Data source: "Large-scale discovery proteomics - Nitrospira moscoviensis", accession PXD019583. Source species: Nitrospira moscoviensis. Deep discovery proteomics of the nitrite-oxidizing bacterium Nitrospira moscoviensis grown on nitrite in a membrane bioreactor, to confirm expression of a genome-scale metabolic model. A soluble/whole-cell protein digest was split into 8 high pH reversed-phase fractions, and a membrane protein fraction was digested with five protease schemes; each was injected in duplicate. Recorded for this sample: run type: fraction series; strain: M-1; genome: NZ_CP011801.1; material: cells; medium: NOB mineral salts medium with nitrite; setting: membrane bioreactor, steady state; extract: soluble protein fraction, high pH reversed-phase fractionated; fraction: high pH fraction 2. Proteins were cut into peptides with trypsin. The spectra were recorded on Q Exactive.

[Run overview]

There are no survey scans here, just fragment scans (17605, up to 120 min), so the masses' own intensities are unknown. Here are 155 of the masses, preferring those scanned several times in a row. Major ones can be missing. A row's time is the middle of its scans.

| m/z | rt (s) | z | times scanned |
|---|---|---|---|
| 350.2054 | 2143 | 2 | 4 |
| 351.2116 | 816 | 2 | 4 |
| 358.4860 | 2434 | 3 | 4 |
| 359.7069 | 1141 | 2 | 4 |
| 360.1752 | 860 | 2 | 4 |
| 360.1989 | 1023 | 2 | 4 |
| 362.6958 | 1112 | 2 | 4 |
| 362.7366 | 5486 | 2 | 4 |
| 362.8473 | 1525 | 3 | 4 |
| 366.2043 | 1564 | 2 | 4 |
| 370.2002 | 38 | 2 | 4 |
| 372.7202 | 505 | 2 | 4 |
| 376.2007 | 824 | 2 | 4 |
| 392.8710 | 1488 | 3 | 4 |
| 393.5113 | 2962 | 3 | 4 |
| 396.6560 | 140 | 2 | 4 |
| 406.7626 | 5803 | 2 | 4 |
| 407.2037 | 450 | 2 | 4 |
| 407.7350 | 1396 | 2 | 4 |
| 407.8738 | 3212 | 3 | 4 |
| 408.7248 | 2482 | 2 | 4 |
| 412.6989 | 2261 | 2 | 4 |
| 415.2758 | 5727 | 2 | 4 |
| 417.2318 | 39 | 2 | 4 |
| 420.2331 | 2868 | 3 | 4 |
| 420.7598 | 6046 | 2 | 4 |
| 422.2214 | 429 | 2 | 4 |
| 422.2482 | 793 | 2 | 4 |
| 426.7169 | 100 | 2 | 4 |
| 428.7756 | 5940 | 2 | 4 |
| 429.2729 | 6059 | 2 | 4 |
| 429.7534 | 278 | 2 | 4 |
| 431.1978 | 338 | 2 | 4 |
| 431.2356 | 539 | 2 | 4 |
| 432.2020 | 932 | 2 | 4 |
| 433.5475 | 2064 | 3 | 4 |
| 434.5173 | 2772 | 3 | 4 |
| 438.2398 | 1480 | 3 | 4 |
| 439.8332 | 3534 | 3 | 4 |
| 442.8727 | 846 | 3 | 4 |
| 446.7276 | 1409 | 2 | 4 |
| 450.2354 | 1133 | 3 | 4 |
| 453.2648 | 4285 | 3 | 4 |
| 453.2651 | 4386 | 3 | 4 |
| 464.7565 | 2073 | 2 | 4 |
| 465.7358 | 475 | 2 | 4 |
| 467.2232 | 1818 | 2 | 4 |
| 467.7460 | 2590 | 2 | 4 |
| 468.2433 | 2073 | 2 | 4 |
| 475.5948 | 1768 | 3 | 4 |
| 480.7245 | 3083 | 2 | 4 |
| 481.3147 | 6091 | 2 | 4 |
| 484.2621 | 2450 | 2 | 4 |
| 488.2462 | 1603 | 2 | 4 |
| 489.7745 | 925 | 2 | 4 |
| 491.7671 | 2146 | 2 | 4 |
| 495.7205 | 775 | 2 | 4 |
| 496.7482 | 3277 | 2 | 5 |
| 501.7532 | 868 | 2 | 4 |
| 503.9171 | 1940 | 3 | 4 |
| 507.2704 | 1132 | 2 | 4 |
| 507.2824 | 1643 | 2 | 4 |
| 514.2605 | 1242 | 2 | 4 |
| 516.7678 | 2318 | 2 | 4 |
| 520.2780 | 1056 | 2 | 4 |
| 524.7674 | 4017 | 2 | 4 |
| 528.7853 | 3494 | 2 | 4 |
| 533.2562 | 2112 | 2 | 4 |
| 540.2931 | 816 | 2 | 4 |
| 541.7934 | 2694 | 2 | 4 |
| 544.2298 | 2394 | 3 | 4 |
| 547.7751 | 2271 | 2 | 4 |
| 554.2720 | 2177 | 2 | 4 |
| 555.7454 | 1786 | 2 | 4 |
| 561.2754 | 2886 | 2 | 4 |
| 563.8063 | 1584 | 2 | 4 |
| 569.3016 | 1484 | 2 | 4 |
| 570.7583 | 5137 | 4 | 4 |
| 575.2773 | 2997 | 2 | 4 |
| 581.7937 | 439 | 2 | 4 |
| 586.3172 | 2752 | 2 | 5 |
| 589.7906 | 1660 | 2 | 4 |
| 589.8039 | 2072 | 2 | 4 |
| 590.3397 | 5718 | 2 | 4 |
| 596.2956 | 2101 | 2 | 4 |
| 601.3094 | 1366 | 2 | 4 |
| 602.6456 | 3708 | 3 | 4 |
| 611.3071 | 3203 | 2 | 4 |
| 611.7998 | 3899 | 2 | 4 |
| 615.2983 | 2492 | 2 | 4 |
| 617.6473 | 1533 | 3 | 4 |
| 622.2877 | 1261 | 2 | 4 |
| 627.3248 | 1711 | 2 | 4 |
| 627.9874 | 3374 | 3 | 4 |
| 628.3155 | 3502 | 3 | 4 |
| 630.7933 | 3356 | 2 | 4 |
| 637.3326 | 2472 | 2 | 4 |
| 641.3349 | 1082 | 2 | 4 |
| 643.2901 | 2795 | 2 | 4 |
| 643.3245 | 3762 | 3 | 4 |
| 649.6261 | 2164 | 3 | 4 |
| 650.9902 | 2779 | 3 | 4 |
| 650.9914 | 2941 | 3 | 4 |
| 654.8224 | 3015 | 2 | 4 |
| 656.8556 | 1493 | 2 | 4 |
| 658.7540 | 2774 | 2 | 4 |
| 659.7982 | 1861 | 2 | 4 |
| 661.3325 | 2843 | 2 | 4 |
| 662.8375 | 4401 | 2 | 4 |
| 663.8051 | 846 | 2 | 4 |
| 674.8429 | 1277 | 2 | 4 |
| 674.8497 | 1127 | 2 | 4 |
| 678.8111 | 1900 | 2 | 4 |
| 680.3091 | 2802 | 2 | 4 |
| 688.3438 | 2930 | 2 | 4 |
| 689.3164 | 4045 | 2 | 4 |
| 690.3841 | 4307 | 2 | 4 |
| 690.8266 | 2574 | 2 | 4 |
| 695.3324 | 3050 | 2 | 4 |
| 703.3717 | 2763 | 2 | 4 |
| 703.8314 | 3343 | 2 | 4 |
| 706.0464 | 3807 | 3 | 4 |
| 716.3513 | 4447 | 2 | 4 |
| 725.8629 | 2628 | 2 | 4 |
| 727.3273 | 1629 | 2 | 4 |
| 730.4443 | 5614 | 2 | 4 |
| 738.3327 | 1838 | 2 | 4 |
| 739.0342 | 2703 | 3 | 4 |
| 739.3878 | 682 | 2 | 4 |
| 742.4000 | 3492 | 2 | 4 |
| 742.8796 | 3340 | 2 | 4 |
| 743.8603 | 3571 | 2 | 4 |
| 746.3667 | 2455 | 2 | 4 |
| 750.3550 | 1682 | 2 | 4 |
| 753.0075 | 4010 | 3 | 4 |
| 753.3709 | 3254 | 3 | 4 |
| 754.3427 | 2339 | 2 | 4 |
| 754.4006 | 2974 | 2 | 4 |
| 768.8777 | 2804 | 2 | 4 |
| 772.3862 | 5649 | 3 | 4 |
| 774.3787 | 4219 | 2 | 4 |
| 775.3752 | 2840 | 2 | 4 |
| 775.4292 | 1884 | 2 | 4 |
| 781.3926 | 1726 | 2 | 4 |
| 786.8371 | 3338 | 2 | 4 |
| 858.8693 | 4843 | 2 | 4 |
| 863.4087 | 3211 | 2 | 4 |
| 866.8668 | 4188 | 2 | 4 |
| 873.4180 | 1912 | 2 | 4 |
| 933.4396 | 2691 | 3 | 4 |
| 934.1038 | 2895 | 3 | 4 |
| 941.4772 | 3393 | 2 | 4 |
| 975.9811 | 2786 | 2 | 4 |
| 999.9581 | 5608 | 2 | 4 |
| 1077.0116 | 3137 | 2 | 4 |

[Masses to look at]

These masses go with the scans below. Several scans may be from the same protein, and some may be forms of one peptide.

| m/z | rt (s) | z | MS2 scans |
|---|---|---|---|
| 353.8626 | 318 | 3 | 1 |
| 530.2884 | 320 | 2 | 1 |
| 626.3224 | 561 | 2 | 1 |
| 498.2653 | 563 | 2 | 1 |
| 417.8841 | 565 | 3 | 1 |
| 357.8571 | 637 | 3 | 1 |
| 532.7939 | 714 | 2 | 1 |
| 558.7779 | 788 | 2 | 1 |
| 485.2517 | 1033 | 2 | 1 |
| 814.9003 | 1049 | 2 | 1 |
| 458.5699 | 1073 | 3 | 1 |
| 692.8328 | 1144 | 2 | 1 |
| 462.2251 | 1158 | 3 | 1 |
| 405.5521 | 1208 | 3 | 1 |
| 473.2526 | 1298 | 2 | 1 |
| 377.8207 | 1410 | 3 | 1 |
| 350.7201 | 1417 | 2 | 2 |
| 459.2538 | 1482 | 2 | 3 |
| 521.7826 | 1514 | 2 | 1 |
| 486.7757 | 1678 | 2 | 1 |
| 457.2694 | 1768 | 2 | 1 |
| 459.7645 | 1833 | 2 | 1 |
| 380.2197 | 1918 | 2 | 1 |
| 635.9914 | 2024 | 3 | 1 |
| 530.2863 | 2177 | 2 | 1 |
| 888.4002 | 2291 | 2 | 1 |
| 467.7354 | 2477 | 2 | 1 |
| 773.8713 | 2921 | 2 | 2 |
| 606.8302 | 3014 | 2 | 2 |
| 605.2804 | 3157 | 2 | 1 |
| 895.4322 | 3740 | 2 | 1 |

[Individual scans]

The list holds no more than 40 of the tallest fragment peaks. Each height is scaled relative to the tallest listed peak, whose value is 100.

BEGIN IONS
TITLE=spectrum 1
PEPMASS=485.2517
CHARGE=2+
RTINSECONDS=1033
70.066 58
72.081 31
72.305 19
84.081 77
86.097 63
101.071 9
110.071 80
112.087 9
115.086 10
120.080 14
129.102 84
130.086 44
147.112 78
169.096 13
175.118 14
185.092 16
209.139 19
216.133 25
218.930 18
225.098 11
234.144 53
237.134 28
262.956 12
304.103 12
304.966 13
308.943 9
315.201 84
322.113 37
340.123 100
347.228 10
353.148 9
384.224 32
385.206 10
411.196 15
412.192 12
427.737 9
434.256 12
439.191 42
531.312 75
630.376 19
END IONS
What it could be:
  DSHVPSISK	0.99
Ions assigned:
mz,ion
70.066,P immonium
72.081,V immonium
84.081,K-NH3 immonium
86.097,L/I immonium
110.071,H immonium
129.102,y1-H2O
130.086,y1-NH3
147.112,y1
185.092,PS internal
209.139,HV-CO internal
216.133,y2-H2O
225.098,SH internal
234.144,y2
237.134,HV internal
322.113,b3-H2O
340.123,b3
347.228,y3
384.224,y7²⁺
385.206,PSIS internal
411.196,a4
427.737,y8²⁺
434.256,y4
439.191,b4
531.312,y5
630.376,y6

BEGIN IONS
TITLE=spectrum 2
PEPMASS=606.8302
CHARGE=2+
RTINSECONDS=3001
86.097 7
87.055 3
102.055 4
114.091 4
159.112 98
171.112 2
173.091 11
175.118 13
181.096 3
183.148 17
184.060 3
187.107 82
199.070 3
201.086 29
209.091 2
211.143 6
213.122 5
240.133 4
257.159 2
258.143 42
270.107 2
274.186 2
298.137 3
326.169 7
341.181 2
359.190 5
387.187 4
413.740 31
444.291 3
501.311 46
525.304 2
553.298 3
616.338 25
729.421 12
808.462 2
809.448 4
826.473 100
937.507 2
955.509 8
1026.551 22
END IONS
What it could be:
  SVAEPLDGGLVR	0.99
Ions assigned:
mz,ion
86.097,L/I immonium
102.055,E immonium
159.112,a2
171.112,VA internal
173.091,AE-CO internal
175.118,y1
183.148,PL-CO internal
187.107,b2
201.086,AE internal
211.143,PL internal
240.133,b3-H2O
257.159,y2-NH3
258.143,b3
274.186,y2
298.137,AEP internal
326.169,PLD internal
359.190,a4
387.187,b4
413.740,y8²⁺
444.291,y4
501.311,y5
553.298,PLDGGL internal
616.338,y6
729.421,y7
808.462,y8-H2O
809.448,y8-NH3
826.473,y8
937.507,y9-H2O
955.509,y9
1026.551,y10

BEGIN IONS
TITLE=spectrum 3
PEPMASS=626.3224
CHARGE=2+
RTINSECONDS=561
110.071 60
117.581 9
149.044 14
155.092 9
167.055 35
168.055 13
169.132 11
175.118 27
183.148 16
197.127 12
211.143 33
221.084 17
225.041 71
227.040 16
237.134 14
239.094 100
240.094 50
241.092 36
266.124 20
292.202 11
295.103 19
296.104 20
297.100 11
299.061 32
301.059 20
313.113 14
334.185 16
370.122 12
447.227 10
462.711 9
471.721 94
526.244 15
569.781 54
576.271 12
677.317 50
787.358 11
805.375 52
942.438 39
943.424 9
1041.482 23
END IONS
What it could be:
  IPVHQTEASNR	0.99
Ions assigned:
mz,ion
110.071,H immonium
169.132,PV-CO internal
175.118,y1
183.148,a2
197.127,PV internal
211.143,b2
237.134,VH internal
266.124,HQ internal
292.202,b3-H2O
334.185,PVH internal
447.227,y4
462.711,y8-H2O²⁺
471.721,y8²⁺
569.781,y10²⁺
576.271,y5
677.317,y6
787.358,y7-H2O
805.375,y7
942.438,y8

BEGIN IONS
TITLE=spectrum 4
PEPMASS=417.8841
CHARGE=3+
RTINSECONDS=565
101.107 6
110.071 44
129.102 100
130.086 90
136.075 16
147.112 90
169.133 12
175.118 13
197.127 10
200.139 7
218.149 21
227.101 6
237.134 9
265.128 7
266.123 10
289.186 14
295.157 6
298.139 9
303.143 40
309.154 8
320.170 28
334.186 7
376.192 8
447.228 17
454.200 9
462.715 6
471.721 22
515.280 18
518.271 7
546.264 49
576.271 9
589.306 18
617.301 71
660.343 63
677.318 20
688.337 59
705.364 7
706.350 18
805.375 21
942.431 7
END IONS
Same neutral mass as scan 3, in a different charge state and at about the same time. Shared peaks include scan 3's y1, y4, y5, y6, y7, y8 and y8²⁺.
What it could be:
  IPVHQTEASNR	0.99
Ions assigned:
mz,ion
110.071,H immonium
175.118,y1
376.192,y3
447.228,y4
462.715,y8-H2O²⁺
471.721,y8²⁺
576.271,y5
677.318,y6
805.375,y7
942.431,y8

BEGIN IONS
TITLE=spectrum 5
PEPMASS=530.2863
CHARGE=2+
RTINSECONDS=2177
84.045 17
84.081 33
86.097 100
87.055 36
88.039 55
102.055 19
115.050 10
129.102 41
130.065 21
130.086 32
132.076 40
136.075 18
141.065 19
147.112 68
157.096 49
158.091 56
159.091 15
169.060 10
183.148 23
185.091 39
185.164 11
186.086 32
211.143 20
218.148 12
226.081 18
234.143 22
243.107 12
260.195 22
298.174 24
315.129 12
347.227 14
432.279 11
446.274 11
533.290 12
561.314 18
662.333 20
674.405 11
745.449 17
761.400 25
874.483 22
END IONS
What it could be:
  NAEALETLAK	0.99
Ions assigned:
mz,ion
84.045,E-H2O immonium
84.081,K-NH3 immonium
86.097,L/I immonium
87.055,a1
102.055,E immonium
129.102,y1-H2O
130.086,y1-NH3
147.112,y1
158.091,a2
169.060,b2-NH3
186.086,b2
218.148,y2
315.129,b3
432.279,y4
674.405,y6
874.483,y8

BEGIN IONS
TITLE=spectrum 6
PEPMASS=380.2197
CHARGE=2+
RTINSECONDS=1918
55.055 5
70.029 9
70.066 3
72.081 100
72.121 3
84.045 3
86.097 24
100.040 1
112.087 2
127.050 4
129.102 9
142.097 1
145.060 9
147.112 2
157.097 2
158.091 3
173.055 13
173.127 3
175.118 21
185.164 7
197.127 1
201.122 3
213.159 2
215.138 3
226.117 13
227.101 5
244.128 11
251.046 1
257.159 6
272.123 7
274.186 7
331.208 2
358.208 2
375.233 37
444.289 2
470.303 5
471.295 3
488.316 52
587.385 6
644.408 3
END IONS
What it could be:
  N(deam)GVLTVR	0.99
Ions assigned:
mz,ion
72.081,V immonium
86.097,L/I immonium
112.087,R-NH3 immonium
129.102,GV-CO internal
145.060,a2
157.097,GV internal
158.091,y1-NH3
173.055,b2
173.127,TV-CO internal
175.118,y1
185.164,VL-CO internal
197.127,LT-H2O internal
201.122,TV internal
213.159,VL internal
215.138,LT internal
244.128,a3
257.159,y2-NH3
272.123,b3
274.186,y2
358.208,y3-NH3
375.233,y3
470.303,y4-H2O
471.295,y4-NH3
488.316,y4
587.385,y5
644.408,y6

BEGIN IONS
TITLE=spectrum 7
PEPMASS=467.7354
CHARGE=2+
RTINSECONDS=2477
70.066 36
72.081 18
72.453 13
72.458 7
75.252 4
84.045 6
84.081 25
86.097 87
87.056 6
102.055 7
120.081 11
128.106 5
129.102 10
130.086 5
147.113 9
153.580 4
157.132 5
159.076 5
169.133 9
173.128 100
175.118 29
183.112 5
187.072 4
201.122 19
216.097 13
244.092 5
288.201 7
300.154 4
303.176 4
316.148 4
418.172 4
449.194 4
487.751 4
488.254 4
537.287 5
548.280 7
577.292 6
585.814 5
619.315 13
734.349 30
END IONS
What it could be:
  SIDALMER	0.99
Ions assigned:
mz,ion
84.045,E-H2O immonium
86.097,L/I immonium
102.055,E immonium
159.076,DA-CO internal
173.128,a2
175.118,y1
183.112,b2-H2O
187.072,DA internal
201.122,b2
300.154,IDA internal
316.148,b3
418.172,y3-NH3
548.280,y4
619.315,y5
734.349,y6

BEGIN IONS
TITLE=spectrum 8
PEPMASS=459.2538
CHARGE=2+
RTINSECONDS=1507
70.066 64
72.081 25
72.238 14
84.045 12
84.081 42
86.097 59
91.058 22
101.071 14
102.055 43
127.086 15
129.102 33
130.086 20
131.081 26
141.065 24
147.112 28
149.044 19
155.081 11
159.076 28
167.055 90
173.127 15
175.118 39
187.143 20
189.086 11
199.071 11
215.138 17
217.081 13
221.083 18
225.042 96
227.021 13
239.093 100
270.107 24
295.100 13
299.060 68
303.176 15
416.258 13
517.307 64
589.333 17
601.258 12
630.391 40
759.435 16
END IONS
What it could be:
  ASELTLQR	0.99
Ions assigned:
mz,ion
84.045,E-H2O immonium
86.097,L/I immonium
101.071,Q immonium
102.055,E immonium
131.081,a2
141.065,b2-H2O
159.076,b2
175.118,y1
270.107,b3-H2O
303.176,y2
416.258,y3
517.307,y4
630.391,y5
759.435,y6

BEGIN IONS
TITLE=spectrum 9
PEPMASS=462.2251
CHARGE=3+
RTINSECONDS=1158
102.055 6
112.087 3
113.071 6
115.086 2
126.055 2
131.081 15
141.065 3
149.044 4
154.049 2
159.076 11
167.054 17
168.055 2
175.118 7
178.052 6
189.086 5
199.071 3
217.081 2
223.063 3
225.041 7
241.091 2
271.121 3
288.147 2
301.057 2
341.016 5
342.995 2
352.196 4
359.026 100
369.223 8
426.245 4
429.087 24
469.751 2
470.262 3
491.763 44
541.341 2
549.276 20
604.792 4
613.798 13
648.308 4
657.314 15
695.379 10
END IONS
What it could be:
  ASEDMRPQTPPR	0.99
Ions assigned:
mz,ion
102.055,E immonium
112.087,R-NH3 immonium
131.081,a2
141.065,b2-H2O
159.076,b2
175.118,y1
189.086,SE-CO internal
199.071,SE-H2O internal
217.081,SE internal
288.147,MR internal
352.196,y3-NH3
369.223,y3
426.245,y7²⁺
491.763,y8²⁺
549.276,y9²⁺
604.792,y10-H2O²⁺
613.798,y10²⁺
648.308,y11-H2O²⁺
657.314,y11²⁺
695.379,y6

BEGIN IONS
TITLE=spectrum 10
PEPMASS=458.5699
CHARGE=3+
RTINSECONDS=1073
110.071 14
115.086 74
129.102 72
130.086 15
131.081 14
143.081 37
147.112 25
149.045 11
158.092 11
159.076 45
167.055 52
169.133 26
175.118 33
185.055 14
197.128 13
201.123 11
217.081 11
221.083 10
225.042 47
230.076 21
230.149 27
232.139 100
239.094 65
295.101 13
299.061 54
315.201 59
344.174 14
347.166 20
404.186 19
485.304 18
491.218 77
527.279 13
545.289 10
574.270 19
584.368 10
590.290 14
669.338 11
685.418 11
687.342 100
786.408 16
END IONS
What it could be:
  AATDTKVPVSGN(deam)GR	0.99
Ions assigned:
mz,ion
115.086,a2
143.081,b2
158.092,y1-NH3
169.133,VP-CO internal
175.118,y1
197.128,VP internal
217.081,TD internal
230.076,GN(deam)G internal
230.149,TK internal
232.139,y2
344.174,y7²⁺
347.166,y3
404.186,y4
491.218,y5
590.290,y6
687.342,y7
786.408,y8

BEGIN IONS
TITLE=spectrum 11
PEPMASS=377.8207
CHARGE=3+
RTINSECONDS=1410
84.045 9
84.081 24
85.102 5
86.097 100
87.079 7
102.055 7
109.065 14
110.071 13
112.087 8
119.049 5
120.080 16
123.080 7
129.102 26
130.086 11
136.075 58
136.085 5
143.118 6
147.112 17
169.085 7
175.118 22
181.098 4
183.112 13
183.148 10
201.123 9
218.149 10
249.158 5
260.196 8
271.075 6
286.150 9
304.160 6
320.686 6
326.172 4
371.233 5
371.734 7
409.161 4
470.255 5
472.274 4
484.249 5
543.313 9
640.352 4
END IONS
What it could be: no confident match

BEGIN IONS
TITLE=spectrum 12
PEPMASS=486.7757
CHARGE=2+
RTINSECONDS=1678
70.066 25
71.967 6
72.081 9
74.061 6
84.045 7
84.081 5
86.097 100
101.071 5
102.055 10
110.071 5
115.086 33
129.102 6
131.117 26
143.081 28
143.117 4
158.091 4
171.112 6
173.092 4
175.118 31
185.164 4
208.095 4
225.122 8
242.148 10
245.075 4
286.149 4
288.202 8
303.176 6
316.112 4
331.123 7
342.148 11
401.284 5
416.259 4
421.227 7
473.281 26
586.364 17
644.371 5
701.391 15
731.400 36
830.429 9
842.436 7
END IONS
What it could be:
  LQSNEILR	0.98
Ions assigned:
mz,ion
84.045,E-H2O immonium
86.097,L/I immonium
101.071,Q immonium
102.055,E immonium
158.091,y1-NH3
175.118,y1
225.122,b2-NH3
242.148,b2
288.202,y2
331.123,SNE internal
401.284,y3
421.227,y7-H2O²⁺
644.371,y5
731.400,y6
842.436,y7-NH3
Looks chimeric with: AAEDLGLQR, charge 2, m/z 486.76; its peaks: b2 143.081, y2 303.176, y3 416.259, y4 473.281, y5 586.364, y6 701.391, y7 830.429

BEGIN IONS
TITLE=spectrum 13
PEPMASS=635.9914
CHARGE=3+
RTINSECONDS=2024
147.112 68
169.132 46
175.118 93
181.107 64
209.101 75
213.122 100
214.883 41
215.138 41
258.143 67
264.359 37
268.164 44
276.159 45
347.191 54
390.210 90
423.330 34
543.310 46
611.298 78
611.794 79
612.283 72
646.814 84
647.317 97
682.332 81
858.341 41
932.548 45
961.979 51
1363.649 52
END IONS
What it could be:
  HASLRVDTPEDAAPVAEK	0.90
Ions assigned:
mz,ion
147.112,y1
181.107,a2
209.101,b2
258.143,y2-H2O
268.164,APV internal
276.159,y2
347.191,y3
390.210,b7²⁺
543.310,y5
611.298,b11²⁺
611.794,b11²⁺ M+1
646.814,b12²⁺
647.317,b12²⁺ M+1
682.332,b13²⁺
1363.649,b13

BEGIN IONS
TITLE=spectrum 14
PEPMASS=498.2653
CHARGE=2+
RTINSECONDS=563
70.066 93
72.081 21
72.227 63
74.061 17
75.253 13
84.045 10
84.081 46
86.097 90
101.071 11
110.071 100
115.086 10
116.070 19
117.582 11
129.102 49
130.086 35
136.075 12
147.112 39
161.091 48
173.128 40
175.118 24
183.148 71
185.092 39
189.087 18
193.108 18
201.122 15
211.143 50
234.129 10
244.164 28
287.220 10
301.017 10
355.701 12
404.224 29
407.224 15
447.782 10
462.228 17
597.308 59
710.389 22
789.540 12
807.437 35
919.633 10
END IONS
What it could be:
  TSPLVGHER	0.60
Ions assigned:
mz,ion
70.066,P immonium
72.081,V immonium
74.061,a1
84.045,E-H2O immonium
86.097,L/I immonium
110.071,H immonium
161.091,a2
175.118,y1
183.148,PL-CO internal
185.092,SP internal
189.087,b2
211.143,PL internal
355.701,y6²⁺
404.224,y7²⁺
597.308,y5
710.389,y6
807.437,y7

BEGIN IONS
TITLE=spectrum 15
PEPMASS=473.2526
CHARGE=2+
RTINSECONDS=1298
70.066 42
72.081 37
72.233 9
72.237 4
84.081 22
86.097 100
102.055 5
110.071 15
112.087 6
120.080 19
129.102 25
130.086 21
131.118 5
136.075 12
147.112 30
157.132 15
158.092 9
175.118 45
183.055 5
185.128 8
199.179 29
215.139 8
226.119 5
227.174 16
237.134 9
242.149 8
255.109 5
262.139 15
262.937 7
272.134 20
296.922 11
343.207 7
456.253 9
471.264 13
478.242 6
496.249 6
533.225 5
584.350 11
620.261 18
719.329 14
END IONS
What it could be:
  LLVSGGEDR	0.98
Ions assigned:
mz,ion
72.081,V immonium
86.097,L/I immonium
102.055,E immonium
112.087,R-NH3 immonium
158.092,y1-NH3
175.118,y1
199.179,a2
227.174,b2
272.134,y2-H2O
533.225,y5
620.261,y6
719.329,y7

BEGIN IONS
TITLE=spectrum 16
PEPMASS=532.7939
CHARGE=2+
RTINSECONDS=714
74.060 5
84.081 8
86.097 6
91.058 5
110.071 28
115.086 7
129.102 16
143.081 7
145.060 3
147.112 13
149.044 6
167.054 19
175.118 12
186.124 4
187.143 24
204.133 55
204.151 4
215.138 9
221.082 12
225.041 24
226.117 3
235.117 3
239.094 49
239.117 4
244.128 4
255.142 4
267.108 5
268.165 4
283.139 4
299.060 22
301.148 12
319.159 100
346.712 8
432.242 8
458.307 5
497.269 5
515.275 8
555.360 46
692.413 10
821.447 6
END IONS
What it could be:
  AATEHPAVLR	0.99
Ions assigned:
mz,ion
74.060,T immonium
86.097,L/I immonium
110.071,H immonium
115.086,a2
143.081,b2
175.118,y1
226.117,b3-H2O
244.128,b3
268.165,PAV internal
346.712,y6²⁺
458.307,y4
555.360,y5
692.413,y6

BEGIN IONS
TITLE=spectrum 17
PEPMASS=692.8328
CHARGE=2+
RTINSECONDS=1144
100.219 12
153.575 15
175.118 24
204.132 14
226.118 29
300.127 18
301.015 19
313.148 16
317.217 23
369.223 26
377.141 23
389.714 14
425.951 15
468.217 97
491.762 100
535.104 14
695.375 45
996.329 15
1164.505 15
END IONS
The same neutral mass as scan 9, in a different charge state and at about the same time. Recurring here: scan 9's y1, y3, y6 and y8²⁺.
What it could be:
  ASEDMRPQTPPR	0.90
Ions assigned:
mz,ion
175.118,y1
369.223,y3
491.762,y8²⁺
695.375,y6

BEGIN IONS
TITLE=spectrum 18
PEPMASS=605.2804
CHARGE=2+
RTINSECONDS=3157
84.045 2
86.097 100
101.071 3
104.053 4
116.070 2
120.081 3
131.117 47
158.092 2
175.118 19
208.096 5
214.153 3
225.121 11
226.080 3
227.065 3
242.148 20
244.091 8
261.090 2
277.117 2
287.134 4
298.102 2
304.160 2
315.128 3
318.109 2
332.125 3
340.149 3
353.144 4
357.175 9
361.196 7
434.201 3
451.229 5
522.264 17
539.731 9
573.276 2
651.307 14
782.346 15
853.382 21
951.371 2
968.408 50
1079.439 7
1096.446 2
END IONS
What it could be:
  LQDAMEAFER	0.99
Ions assigned:
mz,ion
84.045,E-H2O immonium
86.097,L/I immonium
101.071,Q immonium
104.053,M immonium
120.081,F immonium
158.092,y1-NH3
175.118,y1
214.153,a2
225.121,b2-NH3
242.148,b2
244.091,QD internal
261.090,ME internal
277.117,FE internal
287.134,y2-NH3
304.160,y2
315.128,QDA internal
318.109,DAM internal
332.125,AME internal
340.149,b3-NH3
357.175,b3
434.201,y3-NH3
451.229,y3
522.264,y4
539.731,y9-H2O²⁺
651.307,y5
782.346,y6
853.382,y7
968.408,y8
1079.439,y9-NH3

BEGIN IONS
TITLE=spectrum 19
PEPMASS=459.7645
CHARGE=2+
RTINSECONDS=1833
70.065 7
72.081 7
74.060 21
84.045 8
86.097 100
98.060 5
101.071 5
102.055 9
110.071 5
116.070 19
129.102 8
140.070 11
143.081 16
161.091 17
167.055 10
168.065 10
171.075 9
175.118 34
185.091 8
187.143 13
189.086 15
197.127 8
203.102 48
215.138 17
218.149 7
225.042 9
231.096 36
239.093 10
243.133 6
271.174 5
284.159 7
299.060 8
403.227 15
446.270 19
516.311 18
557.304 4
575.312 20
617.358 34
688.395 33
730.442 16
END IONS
What it could be:
  STLTIVER	0.99
Ions assigned:
mz,ion
72.081,V immonium
74.060,T immonium
84.045,E-H2O immonium
86.097,L/I immonium
102.055,E immonium
161.091,a2
171.075,b2-H2O
175.118,y1
187.143,TL-CO internal
189.086,b2
197.127,TL-H2O internal
215.138,TL internal
284.159,b3-H2O
403.227,y3
516.311,y4
617.358,y5
730.442,y6

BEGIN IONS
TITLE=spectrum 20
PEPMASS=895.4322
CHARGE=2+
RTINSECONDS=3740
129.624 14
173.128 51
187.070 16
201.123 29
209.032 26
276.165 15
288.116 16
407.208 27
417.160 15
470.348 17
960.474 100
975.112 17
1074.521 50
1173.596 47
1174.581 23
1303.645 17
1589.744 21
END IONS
What it could be:
  TVTGEEVNPELVDMTR	0.90
Ions assigned:
mz,ion
173.128,a2
187.070,GE internal
201.123,b2
276.165,y2
288.116,TGE internal
407.208,y3
417.160,TGEE internal
960.474,y8
1074.521,y9
1173.596,y10
1589.744,y14

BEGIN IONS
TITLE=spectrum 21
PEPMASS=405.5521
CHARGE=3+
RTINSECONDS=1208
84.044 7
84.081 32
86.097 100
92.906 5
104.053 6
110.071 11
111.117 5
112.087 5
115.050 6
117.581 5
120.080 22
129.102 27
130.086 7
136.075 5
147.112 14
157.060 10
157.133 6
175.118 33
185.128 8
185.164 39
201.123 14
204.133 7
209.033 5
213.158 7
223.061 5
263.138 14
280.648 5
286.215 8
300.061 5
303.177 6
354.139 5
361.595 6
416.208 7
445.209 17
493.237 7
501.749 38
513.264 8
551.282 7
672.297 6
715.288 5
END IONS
What it could be:
  LVLAEENRDR	0.99
Ions assigned:
mz,ion
84.044,E-H2O immonium
86.097,L/I immonium
112.087,R-NH3 immonium
157.133,LA-CO internal
175.118,y1
185.128,LA internal
185.164,a2
213.158,b2
280.648,y4²⁺
445.209,y7²⁺
493.237,y8-NH3²⁺
501.749,y8²⁺
551.282,y9²⁺
672.297,y5-NH3

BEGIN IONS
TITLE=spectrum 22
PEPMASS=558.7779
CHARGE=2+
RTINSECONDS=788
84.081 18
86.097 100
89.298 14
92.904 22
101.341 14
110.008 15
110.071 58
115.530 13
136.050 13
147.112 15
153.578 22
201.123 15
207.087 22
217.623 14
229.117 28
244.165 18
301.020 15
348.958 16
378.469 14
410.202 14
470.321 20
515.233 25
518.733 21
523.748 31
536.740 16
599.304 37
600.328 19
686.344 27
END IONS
What it could be:
  IDTTSPNGSPK	0.99
Ions assigned:
mz,ion
84.081,K-NH3 immonium
86.097,L/I immonium
147.112,y1
201.123,a2
229.117,b2
244.165,y2
686.344,y7

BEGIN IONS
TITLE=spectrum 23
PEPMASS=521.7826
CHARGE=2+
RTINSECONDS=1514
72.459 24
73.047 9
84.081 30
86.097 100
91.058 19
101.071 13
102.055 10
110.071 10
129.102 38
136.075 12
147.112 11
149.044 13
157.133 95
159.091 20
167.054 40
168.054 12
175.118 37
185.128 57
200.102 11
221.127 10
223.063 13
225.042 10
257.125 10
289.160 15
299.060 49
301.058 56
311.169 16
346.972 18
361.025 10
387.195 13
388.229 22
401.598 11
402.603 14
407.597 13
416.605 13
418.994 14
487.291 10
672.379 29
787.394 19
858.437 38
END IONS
What it could be:
  ALADGQVVGGR	0.99
Ions assigned:
mz,ion
86.097,L/I immonium
101.071,Q immonium
157.133,a2
175.118,y1
185.128,b2
289.160,y3
388.229,y4
487.291,y5
672.379,y7
787.394,y8
858.437,y9

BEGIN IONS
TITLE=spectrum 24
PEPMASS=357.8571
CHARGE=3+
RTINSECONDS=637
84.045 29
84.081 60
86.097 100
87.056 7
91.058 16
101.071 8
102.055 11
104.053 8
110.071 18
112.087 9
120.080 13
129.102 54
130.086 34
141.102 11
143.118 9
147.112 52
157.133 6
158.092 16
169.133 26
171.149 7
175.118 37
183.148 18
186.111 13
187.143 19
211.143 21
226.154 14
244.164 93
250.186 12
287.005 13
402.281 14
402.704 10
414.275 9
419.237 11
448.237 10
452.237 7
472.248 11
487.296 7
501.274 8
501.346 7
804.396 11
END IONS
What it could be:
  APVSDRPAMK	0.90
Ions assigned:
mz,ion
84.081,K-NH3 immonium
104.053,M immonium
112.087,R-NH3 immonium
129.102,y1-H2O
130.086,y1-NH3
141.102,a2
147.112,y1
402.704,y7²⁺
452.237,y8²⁺
804.396,y7

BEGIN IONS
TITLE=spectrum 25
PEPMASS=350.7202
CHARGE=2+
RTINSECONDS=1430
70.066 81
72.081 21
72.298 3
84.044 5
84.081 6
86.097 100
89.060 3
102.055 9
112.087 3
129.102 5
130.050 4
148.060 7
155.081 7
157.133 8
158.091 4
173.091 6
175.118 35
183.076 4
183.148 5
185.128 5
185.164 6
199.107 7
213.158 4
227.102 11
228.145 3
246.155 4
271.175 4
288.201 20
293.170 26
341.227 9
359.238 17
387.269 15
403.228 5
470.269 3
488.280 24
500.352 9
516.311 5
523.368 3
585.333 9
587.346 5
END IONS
What it could be:
  IALGQAK	0.50
Ions assigned:
mz,ion
84.044,Q-NH3 immonium
84.081,K-NH3 immonium
86.097,L/I immonium
129.102,y1-H2O
157.133,a2
185.128,b2
403.228,y4
516.311,y5
587.346,y6

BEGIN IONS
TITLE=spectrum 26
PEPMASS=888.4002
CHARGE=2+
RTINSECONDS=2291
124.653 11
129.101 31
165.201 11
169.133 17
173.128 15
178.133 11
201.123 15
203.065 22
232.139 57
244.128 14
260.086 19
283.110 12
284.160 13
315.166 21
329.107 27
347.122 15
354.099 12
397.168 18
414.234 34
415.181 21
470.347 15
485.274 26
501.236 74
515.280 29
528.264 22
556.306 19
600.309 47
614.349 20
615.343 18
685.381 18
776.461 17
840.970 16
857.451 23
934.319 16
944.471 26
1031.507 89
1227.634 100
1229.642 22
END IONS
What it could be:
  SDGSSDPVSSGTVVGPDGR	0.99
Ions assigned:
mz,ion
173.128,TV-CO internal
201.123,TV internal
203.065,b2
232.139,y2
260.086,b3
284.160,PVS internal
329.107,b4-H2O
347.122,b4
501.236,y5
600.309,y6
857.451,y9
944.471,y10
1031.507,y11
1227.634,y13

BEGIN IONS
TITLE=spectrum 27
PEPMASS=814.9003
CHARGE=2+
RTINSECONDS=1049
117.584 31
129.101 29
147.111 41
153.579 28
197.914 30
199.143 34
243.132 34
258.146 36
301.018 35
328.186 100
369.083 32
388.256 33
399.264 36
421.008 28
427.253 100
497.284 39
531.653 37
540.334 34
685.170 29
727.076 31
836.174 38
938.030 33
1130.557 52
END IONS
What it could be:
  LEQQYEQQQHVAK	0.90
Ions assigned:
mz,ion
129.101,y1-H2O
147.111,y1
243.132,b2
1130.557,y9

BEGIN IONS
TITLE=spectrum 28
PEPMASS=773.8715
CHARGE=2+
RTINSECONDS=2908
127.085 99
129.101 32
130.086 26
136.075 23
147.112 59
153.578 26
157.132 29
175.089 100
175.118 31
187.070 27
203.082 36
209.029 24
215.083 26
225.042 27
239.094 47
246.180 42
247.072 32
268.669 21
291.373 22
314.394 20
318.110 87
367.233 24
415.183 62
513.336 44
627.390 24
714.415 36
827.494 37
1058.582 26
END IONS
What it could be:
  AMDATDDLSNPAVVK	0.99
Ions assigned:
mz,ion
129.101,y1-H2O
130.086,y1-NH3
147.112,y1
175.089,a2
187.070,DA internal
203.082,b2
246.180,y2
247.072,MD internal
318.110,b3
367.233,PAVV internal
513.336,y5
714.415,y7
827.494,y8

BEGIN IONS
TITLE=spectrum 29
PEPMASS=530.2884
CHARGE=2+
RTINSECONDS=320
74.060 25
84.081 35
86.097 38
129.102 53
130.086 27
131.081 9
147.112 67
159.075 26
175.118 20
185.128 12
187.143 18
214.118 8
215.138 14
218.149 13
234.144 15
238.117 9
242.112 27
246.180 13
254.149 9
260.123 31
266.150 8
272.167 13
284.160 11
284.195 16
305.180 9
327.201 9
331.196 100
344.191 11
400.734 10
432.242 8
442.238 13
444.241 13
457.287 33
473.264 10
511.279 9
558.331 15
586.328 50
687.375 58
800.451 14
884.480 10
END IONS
What it could be:
  TGTLTEGKPR	0.99
Ions assigned:
mz,ion
74.060,a1
84.081,K-NH3 immonium
86.097,L/I immonium
131.081,a2
159.075,b2
175.118,y1
187.143,TL-CO internal
215.138,TL internal
242.112,b3-H2O
260.123,b3
272.167,y2
344.191,y6²⁺
400.734,y7²⁺
457.287,y4
586.328,y5
687.375,y6
800.451,y7
884.480,y8-NH3

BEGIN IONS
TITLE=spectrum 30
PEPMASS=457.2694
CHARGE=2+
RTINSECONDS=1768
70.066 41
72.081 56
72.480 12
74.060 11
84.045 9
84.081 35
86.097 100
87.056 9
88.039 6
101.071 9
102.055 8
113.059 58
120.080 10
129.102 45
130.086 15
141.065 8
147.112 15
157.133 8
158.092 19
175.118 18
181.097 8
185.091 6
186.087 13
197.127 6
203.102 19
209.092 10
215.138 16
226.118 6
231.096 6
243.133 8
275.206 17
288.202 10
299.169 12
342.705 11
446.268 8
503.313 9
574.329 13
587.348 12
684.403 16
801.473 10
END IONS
What it could be:
  EPADIIKK	0.90
Ions assigned:
mz,ion
70.066,P immonium
84.045,E-H2O immonium
84.081,K-NH3 immonium
86.097,L/I immonium
88.039,D immonium
102.055,a1
129.102,y1-H2O
130.086,y1-NH3
147.112,y1
209.092,b2-H2O
275.206,y2

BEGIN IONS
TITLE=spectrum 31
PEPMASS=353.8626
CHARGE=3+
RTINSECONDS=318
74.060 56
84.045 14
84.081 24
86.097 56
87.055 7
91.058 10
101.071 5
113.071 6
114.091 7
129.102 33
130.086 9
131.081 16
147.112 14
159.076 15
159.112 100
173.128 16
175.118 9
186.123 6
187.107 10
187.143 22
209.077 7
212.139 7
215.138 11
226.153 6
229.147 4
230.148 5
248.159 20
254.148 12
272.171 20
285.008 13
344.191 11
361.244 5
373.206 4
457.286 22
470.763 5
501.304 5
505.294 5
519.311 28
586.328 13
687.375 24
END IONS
Same neutral mass as scan 29, in a different charge state and at about the same time. Recurring here: that scan's b2, y1, y2, y4, y5, y6 and y6²⁺.
What it could be:
  TGTLTEGKPR	0.99
Ions assigned:
mz,ion
74.060,a1
84.045,E-H2O immonium
84.081,K-NH3 immonium
86.097,L/I immonium
131.081,a2
159.076,b2
175.118,y1
229.147,y4²⁺
272.171,y2
344.191,y6²⁺
373.206,b4
457.286,y4
470.763,y9-H2O²⁺
586.328,y5
687.375,y6

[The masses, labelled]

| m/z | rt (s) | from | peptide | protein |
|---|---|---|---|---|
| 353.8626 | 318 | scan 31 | TGTLTEGKPR | actP |
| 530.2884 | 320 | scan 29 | TGTLTEGKPR | actP |
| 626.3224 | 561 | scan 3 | IPVHQTEASNR | rpoD |
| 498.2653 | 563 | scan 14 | TSPLVGHER (uncertain) | Uncharacterized protein (A0A0K2G969), if the peptide is right |
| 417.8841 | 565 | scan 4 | IPVHQTEASNR | rpoD |
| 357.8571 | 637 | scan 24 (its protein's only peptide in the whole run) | APVSDRPAMK | DoxX family protein (A0A0K2GEJ3) (rests on one peptide) |
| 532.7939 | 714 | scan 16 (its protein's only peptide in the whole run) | AATEHPAVLR | Putative Heavy metal efflux system, outer membrane lipoprotein (A0A0K2GEK0) (rests on one peptide) |
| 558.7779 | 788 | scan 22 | IDTTSPNGSPK | rpoA |
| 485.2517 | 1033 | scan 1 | DSHVPSISK | Putative Transposon Tn7 transposition protein TnsB (A0A0K2GJK8) |
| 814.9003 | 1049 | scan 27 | LEQQYEQQQHVAK | Putative Transposon Tn7 transposition protein TnsB (A0A0K2GJK8) |
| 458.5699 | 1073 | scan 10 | AATDTKVPVSGN(deam)GR | hisG |
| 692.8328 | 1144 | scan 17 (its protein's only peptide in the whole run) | ASEDMRPQTPPR | corrinoid adenosyltransferase (A0A0K2GBQ9) (rests on one peptide) |
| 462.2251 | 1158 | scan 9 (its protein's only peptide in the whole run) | ASEDMRPQTPPR | corrinoid adenosyltransferase (A0A0K2GBQ9) (rests on one peptide) |
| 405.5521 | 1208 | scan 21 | LVLAEENRDR | Putative Outer membrane protein TolC (A0A0K2GDZ7) |
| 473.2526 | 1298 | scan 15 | LLVSGGEDR | Uncharacterized protein (A0A0K2G969) |
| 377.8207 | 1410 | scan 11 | no label | - |
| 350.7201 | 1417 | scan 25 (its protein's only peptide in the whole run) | IALGQAK (uncertain) | Tetratricopeptide repeat protein (A0A0K2GK13), if the peptide is right (rests on one peptide) |
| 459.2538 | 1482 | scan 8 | ASELTLQR | histidine kinase (A0A0K2G7X2) |
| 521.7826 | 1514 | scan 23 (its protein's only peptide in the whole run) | ALADGQVVGGR | Glycosyl transferase, family 2 (A0A0K2GHR3) (rests on one peptide) |
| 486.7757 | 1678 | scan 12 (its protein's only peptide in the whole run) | LQSNEILR | Lipoprotein (A0A0K2G9J0) (rests on one peptide) |
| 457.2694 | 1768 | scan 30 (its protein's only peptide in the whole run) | EPADIIKK | Transposase (A0A0K2GFH8) (rests on one peptide) |
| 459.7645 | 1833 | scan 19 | STLTIVER | Putative Outer membrane protein TolC (A0A0K2GDZ7) |
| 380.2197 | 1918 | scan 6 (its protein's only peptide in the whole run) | N(deam)GVLTVR | Heat shock protein, Hsp20 family (A0A0K2GCK4) (rests on one peptide) |
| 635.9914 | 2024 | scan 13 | HASLRVDTPEDAAPVAEK | kdsB |
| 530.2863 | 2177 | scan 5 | NAEALETLAK | actP |
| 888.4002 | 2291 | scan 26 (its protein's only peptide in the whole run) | SDGSSDPVSSGTVVGPDGR | AttH domain-containing protein (A0A0K2G7H1) (rests on one peptide) |
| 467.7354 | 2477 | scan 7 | SIDALMER | HTH cro/C1-type domain-containing protein (A0A0K2G6E3) |
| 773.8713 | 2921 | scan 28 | AMDATDDLSNPAVVK | kdsB |
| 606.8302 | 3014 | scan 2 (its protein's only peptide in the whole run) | SVAEPLDGGLVR | Uncharacterized protein (A0A0K2G6W1) (rests on one peptide) |
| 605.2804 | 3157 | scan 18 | LQDAMEAFER | histidine kinase (A0A0K2G7X2) |
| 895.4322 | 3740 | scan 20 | TVTGEEVNPELVDMTR | actP |

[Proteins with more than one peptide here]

- Scans 1 and 27: 2 peptides of Putative Transposon Tn7 transposition protein TnsB (NITMOv2_0119, A0A0K2GJK8). These scans cover residues 648-656 and 669-681 of its 729 residues.
- Scans 5, 20, 29 and 31: 3 peptides of P-type copper-exporting ATPase (actP, A0A0K2GE73). These scans cover residues 224-239, 570-579 and 588-597 of its 897 residues.
- Scans 8 and 18: 2 peptides of histidine kinase (NITMOv2_0513, A0A0K2G7X2). These scans cover residues 179-188 and 565-572 of its 889 residues.
- Scans 13 and 28: 2 peptides of 3-deoxy-manno-octulosonate cytidylyltransferase (kdsB, A0A0K2GFS3). These scans cover residues 132-146 and 229-246 of its 266 residues.
- Scans 19 and 21: 2 peptides of Putative Outer membrane protein TolC (NITMOv2_2412, A0A0K2GDZ7). These scans cover residues 170-179 and 385-392 of its 442 residues.